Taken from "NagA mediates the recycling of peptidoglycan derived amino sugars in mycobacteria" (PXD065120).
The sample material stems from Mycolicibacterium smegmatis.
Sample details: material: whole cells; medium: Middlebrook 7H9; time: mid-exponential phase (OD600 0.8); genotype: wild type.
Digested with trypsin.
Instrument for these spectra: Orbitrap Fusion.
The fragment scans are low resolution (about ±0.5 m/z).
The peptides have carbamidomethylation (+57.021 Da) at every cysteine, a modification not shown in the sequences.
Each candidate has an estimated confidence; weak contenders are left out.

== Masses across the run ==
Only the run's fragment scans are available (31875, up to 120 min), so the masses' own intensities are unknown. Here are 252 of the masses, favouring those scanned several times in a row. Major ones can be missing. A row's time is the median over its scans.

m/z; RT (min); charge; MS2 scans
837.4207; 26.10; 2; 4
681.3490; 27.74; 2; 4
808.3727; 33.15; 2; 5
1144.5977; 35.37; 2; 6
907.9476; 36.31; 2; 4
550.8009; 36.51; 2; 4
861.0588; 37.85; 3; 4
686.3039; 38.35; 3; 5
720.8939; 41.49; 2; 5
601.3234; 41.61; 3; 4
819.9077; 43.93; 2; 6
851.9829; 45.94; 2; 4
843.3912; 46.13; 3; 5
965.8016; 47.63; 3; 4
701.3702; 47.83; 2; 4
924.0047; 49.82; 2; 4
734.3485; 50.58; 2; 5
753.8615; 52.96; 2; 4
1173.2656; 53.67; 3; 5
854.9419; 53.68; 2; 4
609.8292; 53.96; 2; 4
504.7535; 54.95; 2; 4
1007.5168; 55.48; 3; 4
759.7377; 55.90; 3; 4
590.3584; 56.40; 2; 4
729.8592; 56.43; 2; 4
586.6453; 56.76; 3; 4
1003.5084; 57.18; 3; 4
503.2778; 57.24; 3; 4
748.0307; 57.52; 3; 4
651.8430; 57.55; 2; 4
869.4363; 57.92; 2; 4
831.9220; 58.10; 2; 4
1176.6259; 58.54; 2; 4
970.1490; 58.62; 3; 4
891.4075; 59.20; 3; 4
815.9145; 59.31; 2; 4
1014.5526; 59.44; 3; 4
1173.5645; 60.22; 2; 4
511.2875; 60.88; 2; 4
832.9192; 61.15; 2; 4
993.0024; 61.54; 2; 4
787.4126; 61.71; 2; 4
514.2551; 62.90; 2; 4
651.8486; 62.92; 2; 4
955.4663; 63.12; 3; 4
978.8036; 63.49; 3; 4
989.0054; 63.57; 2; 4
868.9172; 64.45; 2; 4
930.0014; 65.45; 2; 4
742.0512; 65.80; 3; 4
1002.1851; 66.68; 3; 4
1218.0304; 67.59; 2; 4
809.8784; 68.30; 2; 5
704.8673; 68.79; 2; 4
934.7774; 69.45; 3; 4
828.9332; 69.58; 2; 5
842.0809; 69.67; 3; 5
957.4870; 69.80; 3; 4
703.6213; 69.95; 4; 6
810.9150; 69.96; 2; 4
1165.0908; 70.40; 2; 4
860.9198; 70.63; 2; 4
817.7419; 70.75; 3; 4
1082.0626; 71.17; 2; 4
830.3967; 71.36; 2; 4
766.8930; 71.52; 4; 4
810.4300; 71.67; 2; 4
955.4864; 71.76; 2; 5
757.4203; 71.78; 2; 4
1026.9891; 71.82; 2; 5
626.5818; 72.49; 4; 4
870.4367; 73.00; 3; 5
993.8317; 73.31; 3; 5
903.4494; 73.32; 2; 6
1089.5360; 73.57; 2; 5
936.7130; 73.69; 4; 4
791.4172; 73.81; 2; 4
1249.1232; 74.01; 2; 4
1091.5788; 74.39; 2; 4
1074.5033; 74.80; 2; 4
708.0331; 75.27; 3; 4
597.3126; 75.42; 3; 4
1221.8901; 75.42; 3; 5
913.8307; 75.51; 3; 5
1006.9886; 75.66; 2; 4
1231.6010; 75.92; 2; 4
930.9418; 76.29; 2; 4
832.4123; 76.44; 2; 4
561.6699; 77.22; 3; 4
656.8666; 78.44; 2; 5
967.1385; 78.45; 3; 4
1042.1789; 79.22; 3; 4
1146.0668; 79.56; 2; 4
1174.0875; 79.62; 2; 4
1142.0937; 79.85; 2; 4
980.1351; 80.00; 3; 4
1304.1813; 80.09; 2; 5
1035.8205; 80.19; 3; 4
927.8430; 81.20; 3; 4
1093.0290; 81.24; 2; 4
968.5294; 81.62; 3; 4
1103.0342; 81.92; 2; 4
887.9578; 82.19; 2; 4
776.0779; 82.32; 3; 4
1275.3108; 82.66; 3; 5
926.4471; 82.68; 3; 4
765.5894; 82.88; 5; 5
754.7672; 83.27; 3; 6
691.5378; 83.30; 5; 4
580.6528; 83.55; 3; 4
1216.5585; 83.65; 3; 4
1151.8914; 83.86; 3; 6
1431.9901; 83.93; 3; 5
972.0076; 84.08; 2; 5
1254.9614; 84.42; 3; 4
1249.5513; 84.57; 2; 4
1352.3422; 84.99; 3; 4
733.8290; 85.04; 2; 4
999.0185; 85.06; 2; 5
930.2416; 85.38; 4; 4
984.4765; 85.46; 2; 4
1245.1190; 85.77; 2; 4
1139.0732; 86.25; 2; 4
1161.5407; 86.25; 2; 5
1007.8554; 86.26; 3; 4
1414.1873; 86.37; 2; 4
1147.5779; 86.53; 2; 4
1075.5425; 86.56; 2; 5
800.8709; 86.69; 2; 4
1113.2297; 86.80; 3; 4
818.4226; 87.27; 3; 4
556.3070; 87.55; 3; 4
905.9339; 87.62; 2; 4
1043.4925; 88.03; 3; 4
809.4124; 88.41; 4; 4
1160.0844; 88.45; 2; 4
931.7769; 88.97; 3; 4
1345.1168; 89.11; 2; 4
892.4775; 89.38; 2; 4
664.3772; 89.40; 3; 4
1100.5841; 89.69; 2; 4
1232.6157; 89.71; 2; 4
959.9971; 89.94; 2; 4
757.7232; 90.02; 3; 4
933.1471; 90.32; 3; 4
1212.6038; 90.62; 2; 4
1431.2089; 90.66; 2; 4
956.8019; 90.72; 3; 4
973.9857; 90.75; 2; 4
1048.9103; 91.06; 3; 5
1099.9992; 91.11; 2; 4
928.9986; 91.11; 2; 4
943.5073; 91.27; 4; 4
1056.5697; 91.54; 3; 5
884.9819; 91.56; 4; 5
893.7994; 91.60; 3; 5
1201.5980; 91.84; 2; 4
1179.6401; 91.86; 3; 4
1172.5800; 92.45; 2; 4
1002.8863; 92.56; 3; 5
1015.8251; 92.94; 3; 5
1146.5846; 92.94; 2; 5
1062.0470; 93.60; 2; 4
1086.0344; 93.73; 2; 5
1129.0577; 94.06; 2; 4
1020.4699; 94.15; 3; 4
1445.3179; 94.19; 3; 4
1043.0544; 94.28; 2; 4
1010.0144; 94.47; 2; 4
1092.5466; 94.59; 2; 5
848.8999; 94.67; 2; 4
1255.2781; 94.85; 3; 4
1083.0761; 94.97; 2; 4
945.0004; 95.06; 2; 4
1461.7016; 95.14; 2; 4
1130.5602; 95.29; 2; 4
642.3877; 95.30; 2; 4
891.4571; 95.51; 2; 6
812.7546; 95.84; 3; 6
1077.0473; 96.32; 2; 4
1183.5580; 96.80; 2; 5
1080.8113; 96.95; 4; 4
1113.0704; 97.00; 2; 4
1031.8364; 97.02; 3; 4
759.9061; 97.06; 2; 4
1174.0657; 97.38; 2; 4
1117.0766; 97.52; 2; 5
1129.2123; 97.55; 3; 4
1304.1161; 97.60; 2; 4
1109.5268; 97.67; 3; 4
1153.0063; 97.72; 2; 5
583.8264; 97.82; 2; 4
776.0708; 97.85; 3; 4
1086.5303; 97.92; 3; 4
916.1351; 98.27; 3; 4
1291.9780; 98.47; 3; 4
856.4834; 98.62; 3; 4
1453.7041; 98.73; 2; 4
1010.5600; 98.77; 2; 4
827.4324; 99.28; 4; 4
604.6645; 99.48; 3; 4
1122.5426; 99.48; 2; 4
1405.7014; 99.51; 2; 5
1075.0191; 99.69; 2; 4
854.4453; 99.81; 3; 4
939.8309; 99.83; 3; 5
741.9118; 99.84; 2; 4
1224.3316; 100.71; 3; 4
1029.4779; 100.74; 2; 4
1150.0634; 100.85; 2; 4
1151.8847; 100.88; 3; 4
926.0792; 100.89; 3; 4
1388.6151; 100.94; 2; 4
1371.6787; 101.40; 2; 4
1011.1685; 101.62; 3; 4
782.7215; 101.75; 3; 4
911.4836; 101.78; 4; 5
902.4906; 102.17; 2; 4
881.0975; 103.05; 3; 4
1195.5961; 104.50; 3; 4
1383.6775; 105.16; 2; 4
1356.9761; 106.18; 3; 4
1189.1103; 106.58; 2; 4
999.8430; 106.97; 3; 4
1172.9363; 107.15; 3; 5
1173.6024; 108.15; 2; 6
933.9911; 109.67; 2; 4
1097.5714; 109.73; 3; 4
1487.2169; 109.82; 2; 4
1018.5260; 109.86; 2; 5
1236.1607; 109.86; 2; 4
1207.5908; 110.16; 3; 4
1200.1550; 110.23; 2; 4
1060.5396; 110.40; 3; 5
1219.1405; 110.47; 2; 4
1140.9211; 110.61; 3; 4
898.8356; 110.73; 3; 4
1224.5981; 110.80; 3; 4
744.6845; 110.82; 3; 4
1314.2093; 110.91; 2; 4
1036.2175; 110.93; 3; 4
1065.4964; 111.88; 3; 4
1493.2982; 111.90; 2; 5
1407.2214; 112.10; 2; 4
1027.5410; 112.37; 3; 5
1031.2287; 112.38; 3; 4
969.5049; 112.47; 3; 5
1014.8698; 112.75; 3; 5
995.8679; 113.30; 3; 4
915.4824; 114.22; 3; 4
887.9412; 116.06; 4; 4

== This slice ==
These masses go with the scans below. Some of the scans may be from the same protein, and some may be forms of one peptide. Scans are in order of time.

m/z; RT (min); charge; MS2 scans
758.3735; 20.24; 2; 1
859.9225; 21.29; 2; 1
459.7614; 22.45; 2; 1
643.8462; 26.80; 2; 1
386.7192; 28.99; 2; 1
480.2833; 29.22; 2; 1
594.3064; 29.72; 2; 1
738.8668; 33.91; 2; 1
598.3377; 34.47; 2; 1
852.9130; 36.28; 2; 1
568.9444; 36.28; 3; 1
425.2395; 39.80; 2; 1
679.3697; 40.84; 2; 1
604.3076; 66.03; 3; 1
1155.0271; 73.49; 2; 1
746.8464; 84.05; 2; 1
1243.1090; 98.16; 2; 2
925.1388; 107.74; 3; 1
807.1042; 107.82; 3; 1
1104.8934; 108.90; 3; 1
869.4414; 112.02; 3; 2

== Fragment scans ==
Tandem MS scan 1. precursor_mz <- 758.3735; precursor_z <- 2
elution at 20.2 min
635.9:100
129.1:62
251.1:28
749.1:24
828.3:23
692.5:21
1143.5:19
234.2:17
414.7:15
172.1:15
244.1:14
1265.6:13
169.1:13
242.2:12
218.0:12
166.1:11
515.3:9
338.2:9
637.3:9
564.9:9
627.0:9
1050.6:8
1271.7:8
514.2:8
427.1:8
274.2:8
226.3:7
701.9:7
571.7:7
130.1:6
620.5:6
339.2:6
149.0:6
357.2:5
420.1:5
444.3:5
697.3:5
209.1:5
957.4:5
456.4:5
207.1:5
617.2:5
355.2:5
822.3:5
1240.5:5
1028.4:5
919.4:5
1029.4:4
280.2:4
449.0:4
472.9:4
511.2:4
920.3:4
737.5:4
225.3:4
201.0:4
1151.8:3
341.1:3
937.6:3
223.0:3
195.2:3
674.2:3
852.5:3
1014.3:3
Best hit: LHSQLDGGATSQSSK - 99%
Fragment matches: y2+ +SK 234.2; y6+ 637.3; y9+ +GGA 822.3; y10+ +D 937.6; y11+ +L 1050.6; y13+ +SQ 1265.6; y14++ +H 701.9; b2+ +LH 251.1; b3+ +S 338.2; y1-H2O+ 129.1; y10-H2O+ 919.4; parent-H2O++ 749.1

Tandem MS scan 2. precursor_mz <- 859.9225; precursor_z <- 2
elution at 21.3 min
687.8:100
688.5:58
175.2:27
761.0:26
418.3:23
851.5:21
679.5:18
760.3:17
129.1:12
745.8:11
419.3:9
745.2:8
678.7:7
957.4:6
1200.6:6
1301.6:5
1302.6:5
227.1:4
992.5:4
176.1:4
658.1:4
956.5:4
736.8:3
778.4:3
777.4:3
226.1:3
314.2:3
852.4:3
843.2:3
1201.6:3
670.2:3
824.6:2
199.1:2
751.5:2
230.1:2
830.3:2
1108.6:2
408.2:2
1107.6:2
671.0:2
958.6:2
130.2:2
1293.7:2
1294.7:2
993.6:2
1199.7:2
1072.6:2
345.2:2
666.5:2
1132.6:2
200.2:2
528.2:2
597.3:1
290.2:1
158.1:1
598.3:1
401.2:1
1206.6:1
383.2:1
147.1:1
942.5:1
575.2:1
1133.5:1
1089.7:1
Best hit: AKPESVDAVREECTK - 90%
Fragment matches: y1+ +K 147.1; y8+ 992.5; y9+ +D 1107.6; y13++ 760.3; y14++ +K 824.6; y1-H2O+ 129.1; y2-H2O+ 230.1; y8+ 13C 993.6

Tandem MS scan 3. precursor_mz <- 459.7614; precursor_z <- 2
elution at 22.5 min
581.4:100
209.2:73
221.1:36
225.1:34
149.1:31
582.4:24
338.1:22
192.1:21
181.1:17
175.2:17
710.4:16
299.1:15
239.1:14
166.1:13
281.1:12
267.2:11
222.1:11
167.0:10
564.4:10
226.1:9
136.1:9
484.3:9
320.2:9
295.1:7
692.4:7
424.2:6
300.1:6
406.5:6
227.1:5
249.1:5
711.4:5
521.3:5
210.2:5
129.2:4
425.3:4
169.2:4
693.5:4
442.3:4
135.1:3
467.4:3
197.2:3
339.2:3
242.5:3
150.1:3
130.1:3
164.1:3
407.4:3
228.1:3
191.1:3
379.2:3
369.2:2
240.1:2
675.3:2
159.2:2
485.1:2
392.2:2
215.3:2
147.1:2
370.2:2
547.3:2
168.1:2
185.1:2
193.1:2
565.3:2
Best hit: AHEPPVIR - 99%
Fragment matches: y1+ +R 175.2; y4+ +PVI 484.3; y5+ +P 581.4; y6+ +E 710.4; b2+ +AH 209.2; b3+ +E 338.1; y4-NH3+ 467.4; y5-NH3+ 564.4; y6-H2O+ 692.4; b2-H2O+ 191.1; b2-NH3+ 192.1; b3-H2O+ 320.2; a2+ 181.1; y4+ 13C 485.1; y5-NH3+ 13C 565.3; y5+ 13C 582.4; y6+ 13C 711.4

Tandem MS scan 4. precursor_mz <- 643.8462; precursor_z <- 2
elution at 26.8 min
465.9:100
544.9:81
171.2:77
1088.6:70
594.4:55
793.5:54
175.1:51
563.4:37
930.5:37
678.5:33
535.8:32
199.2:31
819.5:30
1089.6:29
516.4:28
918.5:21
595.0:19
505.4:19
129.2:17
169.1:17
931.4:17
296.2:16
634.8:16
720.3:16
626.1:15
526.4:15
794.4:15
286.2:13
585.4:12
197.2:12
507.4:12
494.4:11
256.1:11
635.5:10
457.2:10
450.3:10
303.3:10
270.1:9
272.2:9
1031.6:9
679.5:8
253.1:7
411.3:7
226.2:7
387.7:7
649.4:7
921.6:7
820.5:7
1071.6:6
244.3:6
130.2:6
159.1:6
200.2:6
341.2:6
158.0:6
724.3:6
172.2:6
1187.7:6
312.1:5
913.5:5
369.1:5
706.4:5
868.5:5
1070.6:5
Best hit: VVGTHDDLFKR - 99%
Fragment matches: y1+ +R 175.1; y2+ +K 303.3; y3+ +F 450.3; y4+ +L 563.4; y5+ +D 678.5; y6+ +D 793.5; y7+ +H 930.5; y7++ 465.9; y8+ +T 1031.6; y8++ 516.4; y9+ +G 1088.6; y9++ 544.9; y10+ +V 1187.7; y10++ 594.4; b2+ +VV 199.2; b3+ +G 256.1; b5+ +TH 494.4; b7+ +DD 724.3; y1-NH3+ 158.0; y2-NH3+ 286.2; y7-NH3+ 913.5; y8-H2O++ 507.4; y9-H2O+ 1070.6; y9-NH3+ 1071.6; y9-H2O++ 535.8; y10-H2O++ 585.4; b7-H2O+ 706.4; b8-H2O+ 819.5; a2+ 171.2; parent-H2O++ 634.8; y5+ 13C 679.5; y6+ 13C 794.4; b8-H2O+ 13C 820.5; y7+ 13C 931.4; y9+ 13C 1089.6

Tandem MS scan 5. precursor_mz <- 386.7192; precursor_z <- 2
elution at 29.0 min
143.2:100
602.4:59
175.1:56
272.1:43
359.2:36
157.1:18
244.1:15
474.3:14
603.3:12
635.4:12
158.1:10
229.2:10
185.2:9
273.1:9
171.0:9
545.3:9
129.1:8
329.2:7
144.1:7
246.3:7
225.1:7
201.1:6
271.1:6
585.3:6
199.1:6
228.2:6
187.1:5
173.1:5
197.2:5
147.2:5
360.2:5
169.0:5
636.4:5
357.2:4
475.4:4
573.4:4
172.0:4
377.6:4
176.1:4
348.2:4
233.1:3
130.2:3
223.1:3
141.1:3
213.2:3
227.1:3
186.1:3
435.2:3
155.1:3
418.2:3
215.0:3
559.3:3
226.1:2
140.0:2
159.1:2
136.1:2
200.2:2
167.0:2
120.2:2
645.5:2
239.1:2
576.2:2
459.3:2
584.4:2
Best hit: GIGADIAR - 95%
Fragment matches: y1+ +R 175.1; y2+ +A 246.3; y3+ +I 359.2; y4+ +D 474.3; y5+ +A 545.3; y6+ +G 602.4; b2+ +GI 171.0; y1-H2O+ 157.1; y6-H2O+ 584.4; y6-NH3+ 585.3; a2+ 143.2; y3+ 13C 360.2; y4+ 13C 475.4; y6+ 13C 603.3

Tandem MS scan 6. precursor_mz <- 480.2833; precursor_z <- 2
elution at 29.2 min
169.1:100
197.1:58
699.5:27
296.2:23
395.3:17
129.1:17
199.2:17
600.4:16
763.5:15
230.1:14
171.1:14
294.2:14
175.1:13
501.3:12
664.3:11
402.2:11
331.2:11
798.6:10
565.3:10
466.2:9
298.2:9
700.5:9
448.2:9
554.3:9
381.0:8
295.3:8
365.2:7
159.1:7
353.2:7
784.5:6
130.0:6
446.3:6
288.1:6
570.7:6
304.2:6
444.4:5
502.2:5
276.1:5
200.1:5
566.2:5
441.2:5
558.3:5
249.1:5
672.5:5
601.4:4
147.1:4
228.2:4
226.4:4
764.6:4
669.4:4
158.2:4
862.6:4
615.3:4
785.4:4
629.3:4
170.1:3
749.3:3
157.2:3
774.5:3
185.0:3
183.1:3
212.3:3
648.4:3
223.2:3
Best hit: PVVVVATM(+15.99)K - 98%
Fragment matches: y1+ +K 147.1; y2+ +M(+15.99) 294.2; y4+ +AT 466.2; y5+ +V 565.3; y6+ +V 664.3; y7+ +V 763.5; y8+ +V 862.6; b2+ +PV 197.1; b3+ +V 296.2; y1-H2O+ 129.1; y2-H2O+ 276.1; y4-H2O+ 448.2; b7-H2O+ 648.4; a2+ 169.1; b4+ or y3+ 395.3; y5+ 13C 566.2; y7+ 13C 764.6

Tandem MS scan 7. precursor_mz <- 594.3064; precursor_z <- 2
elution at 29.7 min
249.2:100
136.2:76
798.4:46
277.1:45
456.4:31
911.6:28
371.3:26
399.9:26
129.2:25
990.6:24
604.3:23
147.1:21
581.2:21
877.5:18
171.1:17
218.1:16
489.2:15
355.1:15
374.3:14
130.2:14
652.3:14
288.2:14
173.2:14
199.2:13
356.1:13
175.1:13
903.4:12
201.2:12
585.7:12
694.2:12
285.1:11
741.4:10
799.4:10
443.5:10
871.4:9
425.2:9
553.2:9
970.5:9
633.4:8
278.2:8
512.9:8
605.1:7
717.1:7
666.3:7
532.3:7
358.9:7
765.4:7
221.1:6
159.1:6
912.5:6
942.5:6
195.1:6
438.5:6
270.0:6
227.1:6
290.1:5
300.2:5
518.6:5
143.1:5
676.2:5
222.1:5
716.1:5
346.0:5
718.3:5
Best hit: YLLGHDDGVAK - 99%
Fragment matches: y1+ +K 147.1; y2+ +A 218.1; y4+ +GV 374.3; y5+ +D 489.2; y6+ +D 604.3; y7+ +H 741.4; y7++ 371.3; y8+ +G 798.4; y8++ 399.9; y9+ +L 911.6; y9++ 456.4; y10++ +L 512.9; b2+ +YL 277.1; b8+ 871.4; b9+ +V 970.5; y1-H2O+ 129.2; y2-NH3+ 201.2; y3-NH3+ 300.2; a2+ 249.2; a9+ 942.5; y8+ 13C 799.4; y9+ 13C 912.5

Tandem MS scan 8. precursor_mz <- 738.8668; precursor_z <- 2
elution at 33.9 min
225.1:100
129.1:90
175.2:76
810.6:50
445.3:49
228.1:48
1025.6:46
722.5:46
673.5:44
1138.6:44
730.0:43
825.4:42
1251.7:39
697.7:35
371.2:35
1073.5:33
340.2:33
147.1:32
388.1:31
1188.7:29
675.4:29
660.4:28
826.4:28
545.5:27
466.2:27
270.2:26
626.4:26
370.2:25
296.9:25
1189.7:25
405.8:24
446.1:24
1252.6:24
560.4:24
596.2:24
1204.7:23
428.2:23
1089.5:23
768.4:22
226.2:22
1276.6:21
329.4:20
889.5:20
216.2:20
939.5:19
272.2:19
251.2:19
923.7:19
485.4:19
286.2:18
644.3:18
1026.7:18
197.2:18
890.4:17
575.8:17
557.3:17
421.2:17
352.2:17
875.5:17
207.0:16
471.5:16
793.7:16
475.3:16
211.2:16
Best hit: HSYSLGATGAIM(+15.99)PR - 99%
Fragment matches: y1+ +R 175.2; y2+ +P 272.2; y6+ 660.4; y9+ +GAT 889.5; y9++ 445.3; y11+ +SL 1089.5; y11++ 545.5; b2+ +HS 225.1; b3+ +Y 388.1; b4+ +S 475.3; b2-H2O+ 207.0; b3-H2O+ 370.2; a2+ 197.2; a5+ 560.4; parent-H2O++ 730.0

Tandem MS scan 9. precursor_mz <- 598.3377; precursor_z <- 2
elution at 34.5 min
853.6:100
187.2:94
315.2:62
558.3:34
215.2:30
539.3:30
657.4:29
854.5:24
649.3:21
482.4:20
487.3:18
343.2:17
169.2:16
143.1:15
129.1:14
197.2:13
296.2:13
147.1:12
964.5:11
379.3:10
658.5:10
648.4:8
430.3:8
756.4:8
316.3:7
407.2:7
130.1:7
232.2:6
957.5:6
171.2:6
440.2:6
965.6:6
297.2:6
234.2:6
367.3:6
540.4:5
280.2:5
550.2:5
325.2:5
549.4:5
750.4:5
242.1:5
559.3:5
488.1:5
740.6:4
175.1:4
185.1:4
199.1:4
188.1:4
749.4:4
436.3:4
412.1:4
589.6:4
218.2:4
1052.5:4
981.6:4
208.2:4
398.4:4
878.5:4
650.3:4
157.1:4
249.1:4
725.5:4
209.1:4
Best hit: TLQPVVAGDPAK - 99%
Fragment matches: y1+ +K 147.1; y2+ +A 218.2; y4+ +DP 430.3; y5+ +G 487.3; y6+ +A 558.3; y7+ +V 657.4; y8+ +V 756.4; y9+ +P 853.6; y10+ +Q 981.6; b2+ +TL 215.2; b3+ +Q 343.2; b4+ +P 440.2; b5+ +V 539.3; y1-H2O+ 129.1; y10-NH3+ 964.5; y10-H2O++ 482.4; b2-H2O+ 197.2; b3-H2O+ 325.2; b8-NH3+ 749.4; a2+ 187.2; y3+ or a3+ 315.2; y5+ 13C 488.1; y6+ 13C 559.3; y7+ 13C 658.5; y9+ 13C 854.5; y10-NH3+ 13C 965.6

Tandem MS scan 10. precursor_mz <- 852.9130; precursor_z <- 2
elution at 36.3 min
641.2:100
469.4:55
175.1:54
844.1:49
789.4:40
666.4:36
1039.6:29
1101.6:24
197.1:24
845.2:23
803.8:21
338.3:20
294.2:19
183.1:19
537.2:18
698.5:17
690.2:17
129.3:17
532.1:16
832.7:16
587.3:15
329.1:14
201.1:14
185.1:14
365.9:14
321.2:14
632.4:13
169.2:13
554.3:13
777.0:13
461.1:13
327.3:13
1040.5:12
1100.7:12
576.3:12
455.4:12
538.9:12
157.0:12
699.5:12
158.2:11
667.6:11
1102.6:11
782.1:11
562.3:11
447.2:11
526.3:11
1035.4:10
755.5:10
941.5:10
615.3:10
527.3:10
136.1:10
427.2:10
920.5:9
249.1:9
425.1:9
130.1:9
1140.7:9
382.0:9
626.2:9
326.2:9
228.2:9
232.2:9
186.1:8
Best hit: VPIDEVDRDEAQYR - 99%
Fragment matches: y1+ +R 175.1; y2+ +Y 338.3; y4+ +AQ 537.2; y5+ +E 666.4; y7++ +RD 469.4; y10++ +EVD 641.2; y11++ +D 698.5; b2+ +VP 197.1; b5+ +IDE 554.3; b9+ 1039.6; y2-NH3+ 321.2; y8-NH3+ 1035.4; a2+ 169.2; a5+ 526.3; parent-H2O++ 844.1; Imm-Y 136.1; y5+ 13C 667.6; b9+ 13C 1040.5

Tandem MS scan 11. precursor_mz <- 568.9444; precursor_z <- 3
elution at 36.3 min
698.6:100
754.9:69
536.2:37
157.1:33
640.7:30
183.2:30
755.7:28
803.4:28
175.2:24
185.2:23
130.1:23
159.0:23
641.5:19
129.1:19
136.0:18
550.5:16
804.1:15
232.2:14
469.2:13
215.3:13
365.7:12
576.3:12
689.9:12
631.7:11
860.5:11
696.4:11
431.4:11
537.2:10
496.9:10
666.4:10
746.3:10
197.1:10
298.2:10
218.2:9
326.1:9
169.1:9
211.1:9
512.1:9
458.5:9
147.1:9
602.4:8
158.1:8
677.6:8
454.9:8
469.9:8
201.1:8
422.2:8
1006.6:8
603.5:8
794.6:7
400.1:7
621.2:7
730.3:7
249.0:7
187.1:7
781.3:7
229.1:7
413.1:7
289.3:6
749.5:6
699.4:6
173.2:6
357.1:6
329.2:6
The same neutral mass as scan 10, at another charge and at about the same time. Shared peaks include scan 10's b2+, y1+, y5+, y7++, y10++ and y11++.
Best hit: VPIDEVDRDEAQYR - 99%
Fragment matches: y1+ +R 175.2; y5+ 666.4; y6+ +D 781.3; y7++ +R 469.2; y10++ +EVD 640.7; y11++ +D 698.6; y12++ +I 754.9; y13++ +P 803.4; y13+++ 536.2; b2+ +VP 197.1; y1-H2O+ 157.1; y13-H2O++ 794.6; a2+ 169.1; Imm-Y 136.0

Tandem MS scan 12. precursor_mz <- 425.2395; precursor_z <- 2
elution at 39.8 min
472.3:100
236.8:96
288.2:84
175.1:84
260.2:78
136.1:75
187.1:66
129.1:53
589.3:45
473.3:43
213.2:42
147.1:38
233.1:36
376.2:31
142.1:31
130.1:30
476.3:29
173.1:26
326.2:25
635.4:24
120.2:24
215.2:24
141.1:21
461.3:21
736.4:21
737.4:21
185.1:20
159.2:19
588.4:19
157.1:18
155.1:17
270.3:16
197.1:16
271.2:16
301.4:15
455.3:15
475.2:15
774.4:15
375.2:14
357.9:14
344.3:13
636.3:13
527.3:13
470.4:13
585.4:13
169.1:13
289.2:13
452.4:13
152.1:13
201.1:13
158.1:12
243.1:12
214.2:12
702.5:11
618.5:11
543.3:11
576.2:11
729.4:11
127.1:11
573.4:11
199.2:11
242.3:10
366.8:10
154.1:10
Best hit: LTYPDIK - 99%
Fragment matches: y1+ +K 147.1; y2+ +I 260.2; y3+ +D 375.2; y4+ +P 472.3; y4++ 236.8; y5+ +Y 635.4; y6+ +T 736.4; b2+ +LT 215.2; b4+ +YP 475.2; y1-H2O+ 129.1; y4-NH3+ 455.3; b2-H2O+ 197.1; a2+ 187.1; Imm-Y 136.1; y4+ 13C 473.3; y5+ 13C 636.3

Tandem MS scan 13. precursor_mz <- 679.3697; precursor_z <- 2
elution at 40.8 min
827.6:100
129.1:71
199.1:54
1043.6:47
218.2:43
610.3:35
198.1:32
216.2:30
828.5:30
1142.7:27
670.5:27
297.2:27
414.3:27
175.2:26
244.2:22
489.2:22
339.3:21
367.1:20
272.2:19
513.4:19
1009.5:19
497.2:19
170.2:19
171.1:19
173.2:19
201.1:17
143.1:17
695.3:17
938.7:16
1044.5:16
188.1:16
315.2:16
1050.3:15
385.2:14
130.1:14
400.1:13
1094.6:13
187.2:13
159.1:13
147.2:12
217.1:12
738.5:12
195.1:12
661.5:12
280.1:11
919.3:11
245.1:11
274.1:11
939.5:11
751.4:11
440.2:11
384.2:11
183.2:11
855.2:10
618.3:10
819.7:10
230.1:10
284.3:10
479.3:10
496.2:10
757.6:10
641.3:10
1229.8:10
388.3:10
Best hit: no peptide assigned

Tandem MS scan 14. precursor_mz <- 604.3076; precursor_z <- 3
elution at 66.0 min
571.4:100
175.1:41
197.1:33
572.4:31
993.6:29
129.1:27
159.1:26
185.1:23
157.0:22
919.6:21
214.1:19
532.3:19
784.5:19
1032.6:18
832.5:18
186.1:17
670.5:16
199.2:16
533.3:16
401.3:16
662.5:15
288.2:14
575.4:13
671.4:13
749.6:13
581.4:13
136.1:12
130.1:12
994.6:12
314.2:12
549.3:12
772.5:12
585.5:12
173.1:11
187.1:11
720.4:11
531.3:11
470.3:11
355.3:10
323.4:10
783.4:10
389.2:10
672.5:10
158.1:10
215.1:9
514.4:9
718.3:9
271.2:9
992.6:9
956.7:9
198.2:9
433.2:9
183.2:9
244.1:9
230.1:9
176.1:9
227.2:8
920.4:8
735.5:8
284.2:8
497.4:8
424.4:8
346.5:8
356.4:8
Best hit: SPEWAAHISGLSADTLR - 99%
Fragment matches: y1+ +R 175.1; y2+ +L 288.2; y3+ +T 389.2; y5+ +AD 575.4; y6+ +S 662.5; y8+ +GL 832.5; y9+ +S 919.6; y10+ +I 1032.6; y11++ +H 585.5; y14++ +WAA 749.6; b2+ +SP 185.1; b3+ +E 314.2; b5+ +WA 571.4; Imm-W 159.1; b5+ 13C 572.4; y9+ 13C 920.4

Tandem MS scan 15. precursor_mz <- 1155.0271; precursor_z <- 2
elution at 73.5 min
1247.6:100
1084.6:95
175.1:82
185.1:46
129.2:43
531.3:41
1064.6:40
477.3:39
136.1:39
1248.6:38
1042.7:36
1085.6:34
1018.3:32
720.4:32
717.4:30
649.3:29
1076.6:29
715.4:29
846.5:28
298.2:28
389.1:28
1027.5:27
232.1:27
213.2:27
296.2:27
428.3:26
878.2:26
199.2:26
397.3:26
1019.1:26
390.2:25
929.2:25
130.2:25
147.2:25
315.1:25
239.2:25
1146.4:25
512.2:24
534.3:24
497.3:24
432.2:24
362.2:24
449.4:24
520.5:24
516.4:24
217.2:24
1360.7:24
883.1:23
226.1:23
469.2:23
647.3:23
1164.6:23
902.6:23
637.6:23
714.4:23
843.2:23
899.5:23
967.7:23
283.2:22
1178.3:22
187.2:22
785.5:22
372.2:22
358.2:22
Best hit: VVDTYGNEAIYGGSYGWSSAGR - 99%
Fragment matches: y1+ +R 175.1; y2+ +G 232.1; y5+ +SSA 477.3; y7+ +GW 720.4; y10+ +GSY 1027.5; y11+ +G 1084.6; y12+ +Y 1247.6; y13+ +I 1360.7; b2+ +VV 199.2; b3-H2O+ 296.2; b4-H2O+ 397.3; Imm-Y 136.1; y11+ 13C 1085.6; y12+ 13C 1248.6

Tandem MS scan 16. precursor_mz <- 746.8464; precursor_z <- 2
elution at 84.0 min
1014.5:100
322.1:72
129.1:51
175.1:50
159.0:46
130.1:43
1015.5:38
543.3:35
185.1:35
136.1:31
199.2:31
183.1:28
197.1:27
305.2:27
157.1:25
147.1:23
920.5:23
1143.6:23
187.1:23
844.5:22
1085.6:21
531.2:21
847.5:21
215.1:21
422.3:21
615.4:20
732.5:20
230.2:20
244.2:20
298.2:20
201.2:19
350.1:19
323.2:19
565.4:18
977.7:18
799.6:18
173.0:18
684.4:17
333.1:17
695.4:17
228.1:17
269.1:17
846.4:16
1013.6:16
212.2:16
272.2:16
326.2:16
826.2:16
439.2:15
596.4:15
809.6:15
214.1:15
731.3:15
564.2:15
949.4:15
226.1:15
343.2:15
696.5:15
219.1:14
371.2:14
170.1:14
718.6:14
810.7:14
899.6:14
Best hit: WYEPAEWLGGER - 90%
Fragment matches: y1+ +R 175.1; y5+ 531.2; y7+ +EW 846.4; y9+ +PA 1014.5; y10+ +E 1143.6; b2+ +WY 350.1; y1-H2O+ 157.1; y3-H2O+ 343.2; a2+ 322.1; Imm-Y 136.1; y9+ 13C 1015.5

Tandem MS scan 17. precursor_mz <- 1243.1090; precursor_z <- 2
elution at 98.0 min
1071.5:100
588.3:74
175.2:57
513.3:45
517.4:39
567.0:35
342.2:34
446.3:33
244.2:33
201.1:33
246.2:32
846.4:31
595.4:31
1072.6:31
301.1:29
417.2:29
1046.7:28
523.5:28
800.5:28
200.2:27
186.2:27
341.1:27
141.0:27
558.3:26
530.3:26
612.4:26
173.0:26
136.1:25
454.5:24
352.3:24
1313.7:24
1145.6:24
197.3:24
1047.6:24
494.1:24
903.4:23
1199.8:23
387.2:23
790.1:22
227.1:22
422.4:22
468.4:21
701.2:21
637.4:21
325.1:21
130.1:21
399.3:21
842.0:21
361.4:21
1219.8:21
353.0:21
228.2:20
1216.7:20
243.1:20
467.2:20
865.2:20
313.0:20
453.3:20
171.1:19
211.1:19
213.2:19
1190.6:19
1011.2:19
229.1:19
Best hit: VGLENVQLGFDNQPAWEAAAEAR - 99%
Fragment matches: y1+ +R 175.2; y2+ +A 246.2; y4+ +AE 446.3; y5+ +A 517.4; y6+ +A 588.3; y8+ +WE 903.4; y10+ +PA 1071.5; y12+ +NQ 1313.7; b4+ 399.3; b5+ +N 513.3; b6+ +V 612.4; b6-NH3+ 595.4; y10+ 13C 1072.6

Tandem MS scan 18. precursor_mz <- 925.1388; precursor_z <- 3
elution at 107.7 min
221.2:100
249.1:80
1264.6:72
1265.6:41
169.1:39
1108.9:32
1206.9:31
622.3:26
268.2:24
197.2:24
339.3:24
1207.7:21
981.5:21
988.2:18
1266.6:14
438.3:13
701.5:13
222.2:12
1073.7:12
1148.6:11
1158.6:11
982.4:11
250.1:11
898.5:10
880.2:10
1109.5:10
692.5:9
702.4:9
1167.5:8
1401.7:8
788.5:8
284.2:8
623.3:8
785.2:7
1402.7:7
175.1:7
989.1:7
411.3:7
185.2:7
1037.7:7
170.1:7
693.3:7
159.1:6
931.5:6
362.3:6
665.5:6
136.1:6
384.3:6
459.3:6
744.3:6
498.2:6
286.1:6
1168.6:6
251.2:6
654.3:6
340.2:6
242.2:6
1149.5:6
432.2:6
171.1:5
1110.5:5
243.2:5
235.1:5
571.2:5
Best hit: TFIPVAAVTDMLLHPGEPFDYNGLR - 99%
Fragment matches: y1+ +R 175.1; y5+ 622.3; y8+ +PFD 981.5; y10+ +GE 1167.5; y11+ +P 1264.6; y12+ +H 1401.7; y12++ 701.5; y15++ +MLL 880.2; y17++ +TD 988.2; y18++ +V 1037.7; y20++ +AA 1108.9; y22++ +PV 1206.9; b2+ +TF 249.1; b3+ +I 362.3; a2+ 221.2; y21++ or b21++ 1158.6; Imm-Y 136.1; y5+ 13C 623.3; y8+ 13C 982.4; y10+ 13C 1168.6; y11+ 13C 1265.6; y12+ 13C 1402.7

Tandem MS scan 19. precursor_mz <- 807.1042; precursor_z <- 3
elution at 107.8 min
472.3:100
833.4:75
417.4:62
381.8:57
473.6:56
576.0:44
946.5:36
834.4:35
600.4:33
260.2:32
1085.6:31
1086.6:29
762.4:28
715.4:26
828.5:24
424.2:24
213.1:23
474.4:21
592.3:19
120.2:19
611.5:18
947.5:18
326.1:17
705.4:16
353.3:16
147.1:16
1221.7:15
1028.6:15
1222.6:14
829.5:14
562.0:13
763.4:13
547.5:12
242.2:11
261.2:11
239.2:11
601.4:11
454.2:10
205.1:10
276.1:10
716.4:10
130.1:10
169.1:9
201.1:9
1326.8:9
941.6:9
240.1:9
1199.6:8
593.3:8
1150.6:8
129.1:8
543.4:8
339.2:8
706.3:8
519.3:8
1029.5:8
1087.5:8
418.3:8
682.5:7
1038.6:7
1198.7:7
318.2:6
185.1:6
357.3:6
Best hit: THGGAPAIGALFGAIGSLLDGAPDIK - 99%
Fragment matches: y1+ +K 147.1; y2+ +I 260.2; y4+ +PD 472.3; y5+ +A 543.4; y6+ +G 600.4; y7+ +D 715.4; y8+ +L 828.5; y9+ +L 941.6; y10+ +S 1028.6; y11+ +G 1085.6; y12+ +I 1198.7; y14+ +GA 1326.8; b2+ +TH 239.2; b5+ +GGA 424.2; b7+ +PA 592.3; b8+ +I 705.4; b9+ +G 762.4; b9++ 381.8; b10+ +A 833.4; b10++ 417.4; b11+ +L 946.5; b12++ +F 547.5; b13+ +G 1150.6; b13++ 576.0; b14+ +A 1221.7; b14++ 611.5; y1-H2O+ 129.1; y1-NH3+ 130.1; y2-H2O+ 242.2; y3-H2O+ 357.3; b4+ or b8++ 353.3; b7+ 13C 593.3; y6+ 13C 601.4; b8+ 13C 706.3; y7+ 13C 716.4; b9+ 13C 763.4; b10+ 13C 834.4; b11+ 13C 947.5; y10+ 13C 1029.5; b14+ 13C 1222.6

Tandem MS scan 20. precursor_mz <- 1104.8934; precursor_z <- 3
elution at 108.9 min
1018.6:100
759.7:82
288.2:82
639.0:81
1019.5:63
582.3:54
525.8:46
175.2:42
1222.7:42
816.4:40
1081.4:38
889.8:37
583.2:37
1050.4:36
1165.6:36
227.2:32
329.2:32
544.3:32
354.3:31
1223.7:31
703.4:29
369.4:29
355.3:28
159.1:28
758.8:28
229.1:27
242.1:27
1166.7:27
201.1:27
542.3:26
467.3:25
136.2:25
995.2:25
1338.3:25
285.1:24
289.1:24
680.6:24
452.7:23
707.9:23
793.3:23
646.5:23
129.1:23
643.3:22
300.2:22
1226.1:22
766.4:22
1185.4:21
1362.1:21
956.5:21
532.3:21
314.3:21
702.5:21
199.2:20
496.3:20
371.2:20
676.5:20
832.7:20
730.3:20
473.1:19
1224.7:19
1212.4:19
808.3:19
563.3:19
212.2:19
Best hit: LTGVTWPSEWSRAYFTPVTLMGERAMLGR - 80%
Fragment matches: y1+ +R 175.2; y6+ 703.4; y7+ +E 832.7; y14++ 766.4; b4+ 371.2; b21++ 1212.4; Imm-Y 136.2; Imm-W 159.1

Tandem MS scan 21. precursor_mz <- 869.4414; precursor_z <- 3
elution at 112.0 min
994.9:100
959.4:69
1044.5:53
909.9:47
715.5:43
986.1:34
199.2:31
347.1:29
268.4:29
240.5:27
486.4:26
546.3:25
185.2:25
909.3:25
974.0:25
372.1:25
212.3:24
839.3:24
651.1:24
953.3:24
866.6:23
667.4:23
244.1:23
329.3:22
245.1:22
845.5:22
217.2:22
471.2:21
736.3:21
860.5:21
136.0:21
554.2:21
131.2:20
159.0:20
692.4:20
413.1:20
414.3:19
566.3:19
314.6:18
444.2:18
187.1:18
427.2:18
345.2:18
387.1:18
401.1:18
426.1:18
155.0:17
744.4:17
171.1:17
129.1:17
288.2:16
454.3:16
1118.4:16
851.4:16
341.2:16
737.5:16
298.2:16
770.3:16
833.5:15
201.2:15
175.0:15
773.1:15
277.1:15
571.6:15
Best hit: GADEFVAVSWDELTDLLATELRR - 99%
Fragment matches: y1+ +R 175.0; y3+ +LR 444.2; y8++ 486.4; y11++ +LTD 651.1; y12++ +E 715.5; y13++ +D 773.1; y15++ +SW 909.9; y16++ +V 959.4; y17++ +A 994.9; b2+ +GA 129.1; b3+ +D 244.1; y18++ or b10-H2O+ 1044.5; Imm-W 159.0

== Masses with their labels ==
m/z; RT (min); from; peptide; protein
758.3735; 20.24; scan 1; LHSQLDGGATSQSSK; bisC
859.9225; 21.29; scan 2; AKPESVDAVREECTK; Antibiotic biosynthesis monooxygenase (I7G754)
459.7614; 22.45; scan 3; AHEPPVIR; bisC
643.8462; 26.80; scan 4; VVGTHDDLFKR; bisC
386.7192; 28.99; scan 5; GIGADIAR; L-xylulose reductase (A0QXD6)
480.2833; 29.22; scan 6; PVVVVATM(+15.99)K; Antibiotic biosynthesis monooxygenase (I7G754)
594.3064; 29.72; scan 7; YLLGHDDGVAK; bisC
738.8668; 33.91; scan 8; HSYSLGATGAIM(+15.99)PR; bisC
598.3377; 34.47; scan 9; TLQPVVAGDPAK; Antibiotic biosynthesis monooxygenase (I7G754)
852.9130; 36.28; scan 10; VPIDEVDRDEAQYR; saeA
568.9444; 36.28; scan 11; VPIDEVDRDEAQYR; saeA
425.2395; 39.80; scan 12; LTYPDIK; bisC
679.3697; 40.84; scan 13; unassigned; -
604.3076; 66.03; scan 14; SPEWAAHISGLSADTLR; bisC
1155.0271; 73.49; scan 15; VVDTYGNEAIYGGSYGWSSAGR; bisC
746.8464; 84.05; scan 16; WYEPAEWLGGER; bisC
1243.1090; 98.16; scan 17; VGLENVQLGFDNQPAWEAAAEAR; xthA
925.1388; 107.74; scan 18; TFIPVAAVTDMLLHPGEPFDYNGLR; bisC
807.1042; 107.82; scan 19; THGGAPAIGALFGAIGSLLDGAPDIK; Antibiotic biosynthesis monooxygenase (I7G754)
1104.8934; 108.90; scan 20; LTGVTWPSEWSRAYFTPVTLMGERAMLGR (uncertain); saeA, if the peptide is right
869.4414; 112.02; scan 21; GADEFVAVSWDELTDLLATELRR; bisC

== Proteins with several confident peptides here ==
- Scans 1, 3, 4, 7, 8, 12, 14, 15, 16, 18 and 21: 11 peptides of Biotin sulfoxide reductase bisC (Molybdopterin oxidoreductase) (bisC, I7G9A9). These scans cover residues 73-117, 140-164, 274-301, 381-412, 600-611, 628-642 and 753-760 of its 763 residues.
- Scans 2, 6, 9 and 19: 4 peptides of Antibiotic biosynthesis monooxygenase (MSMEI_2623, I7G754). These scans cover residues 2-25 and 62-99 of its 104 residues.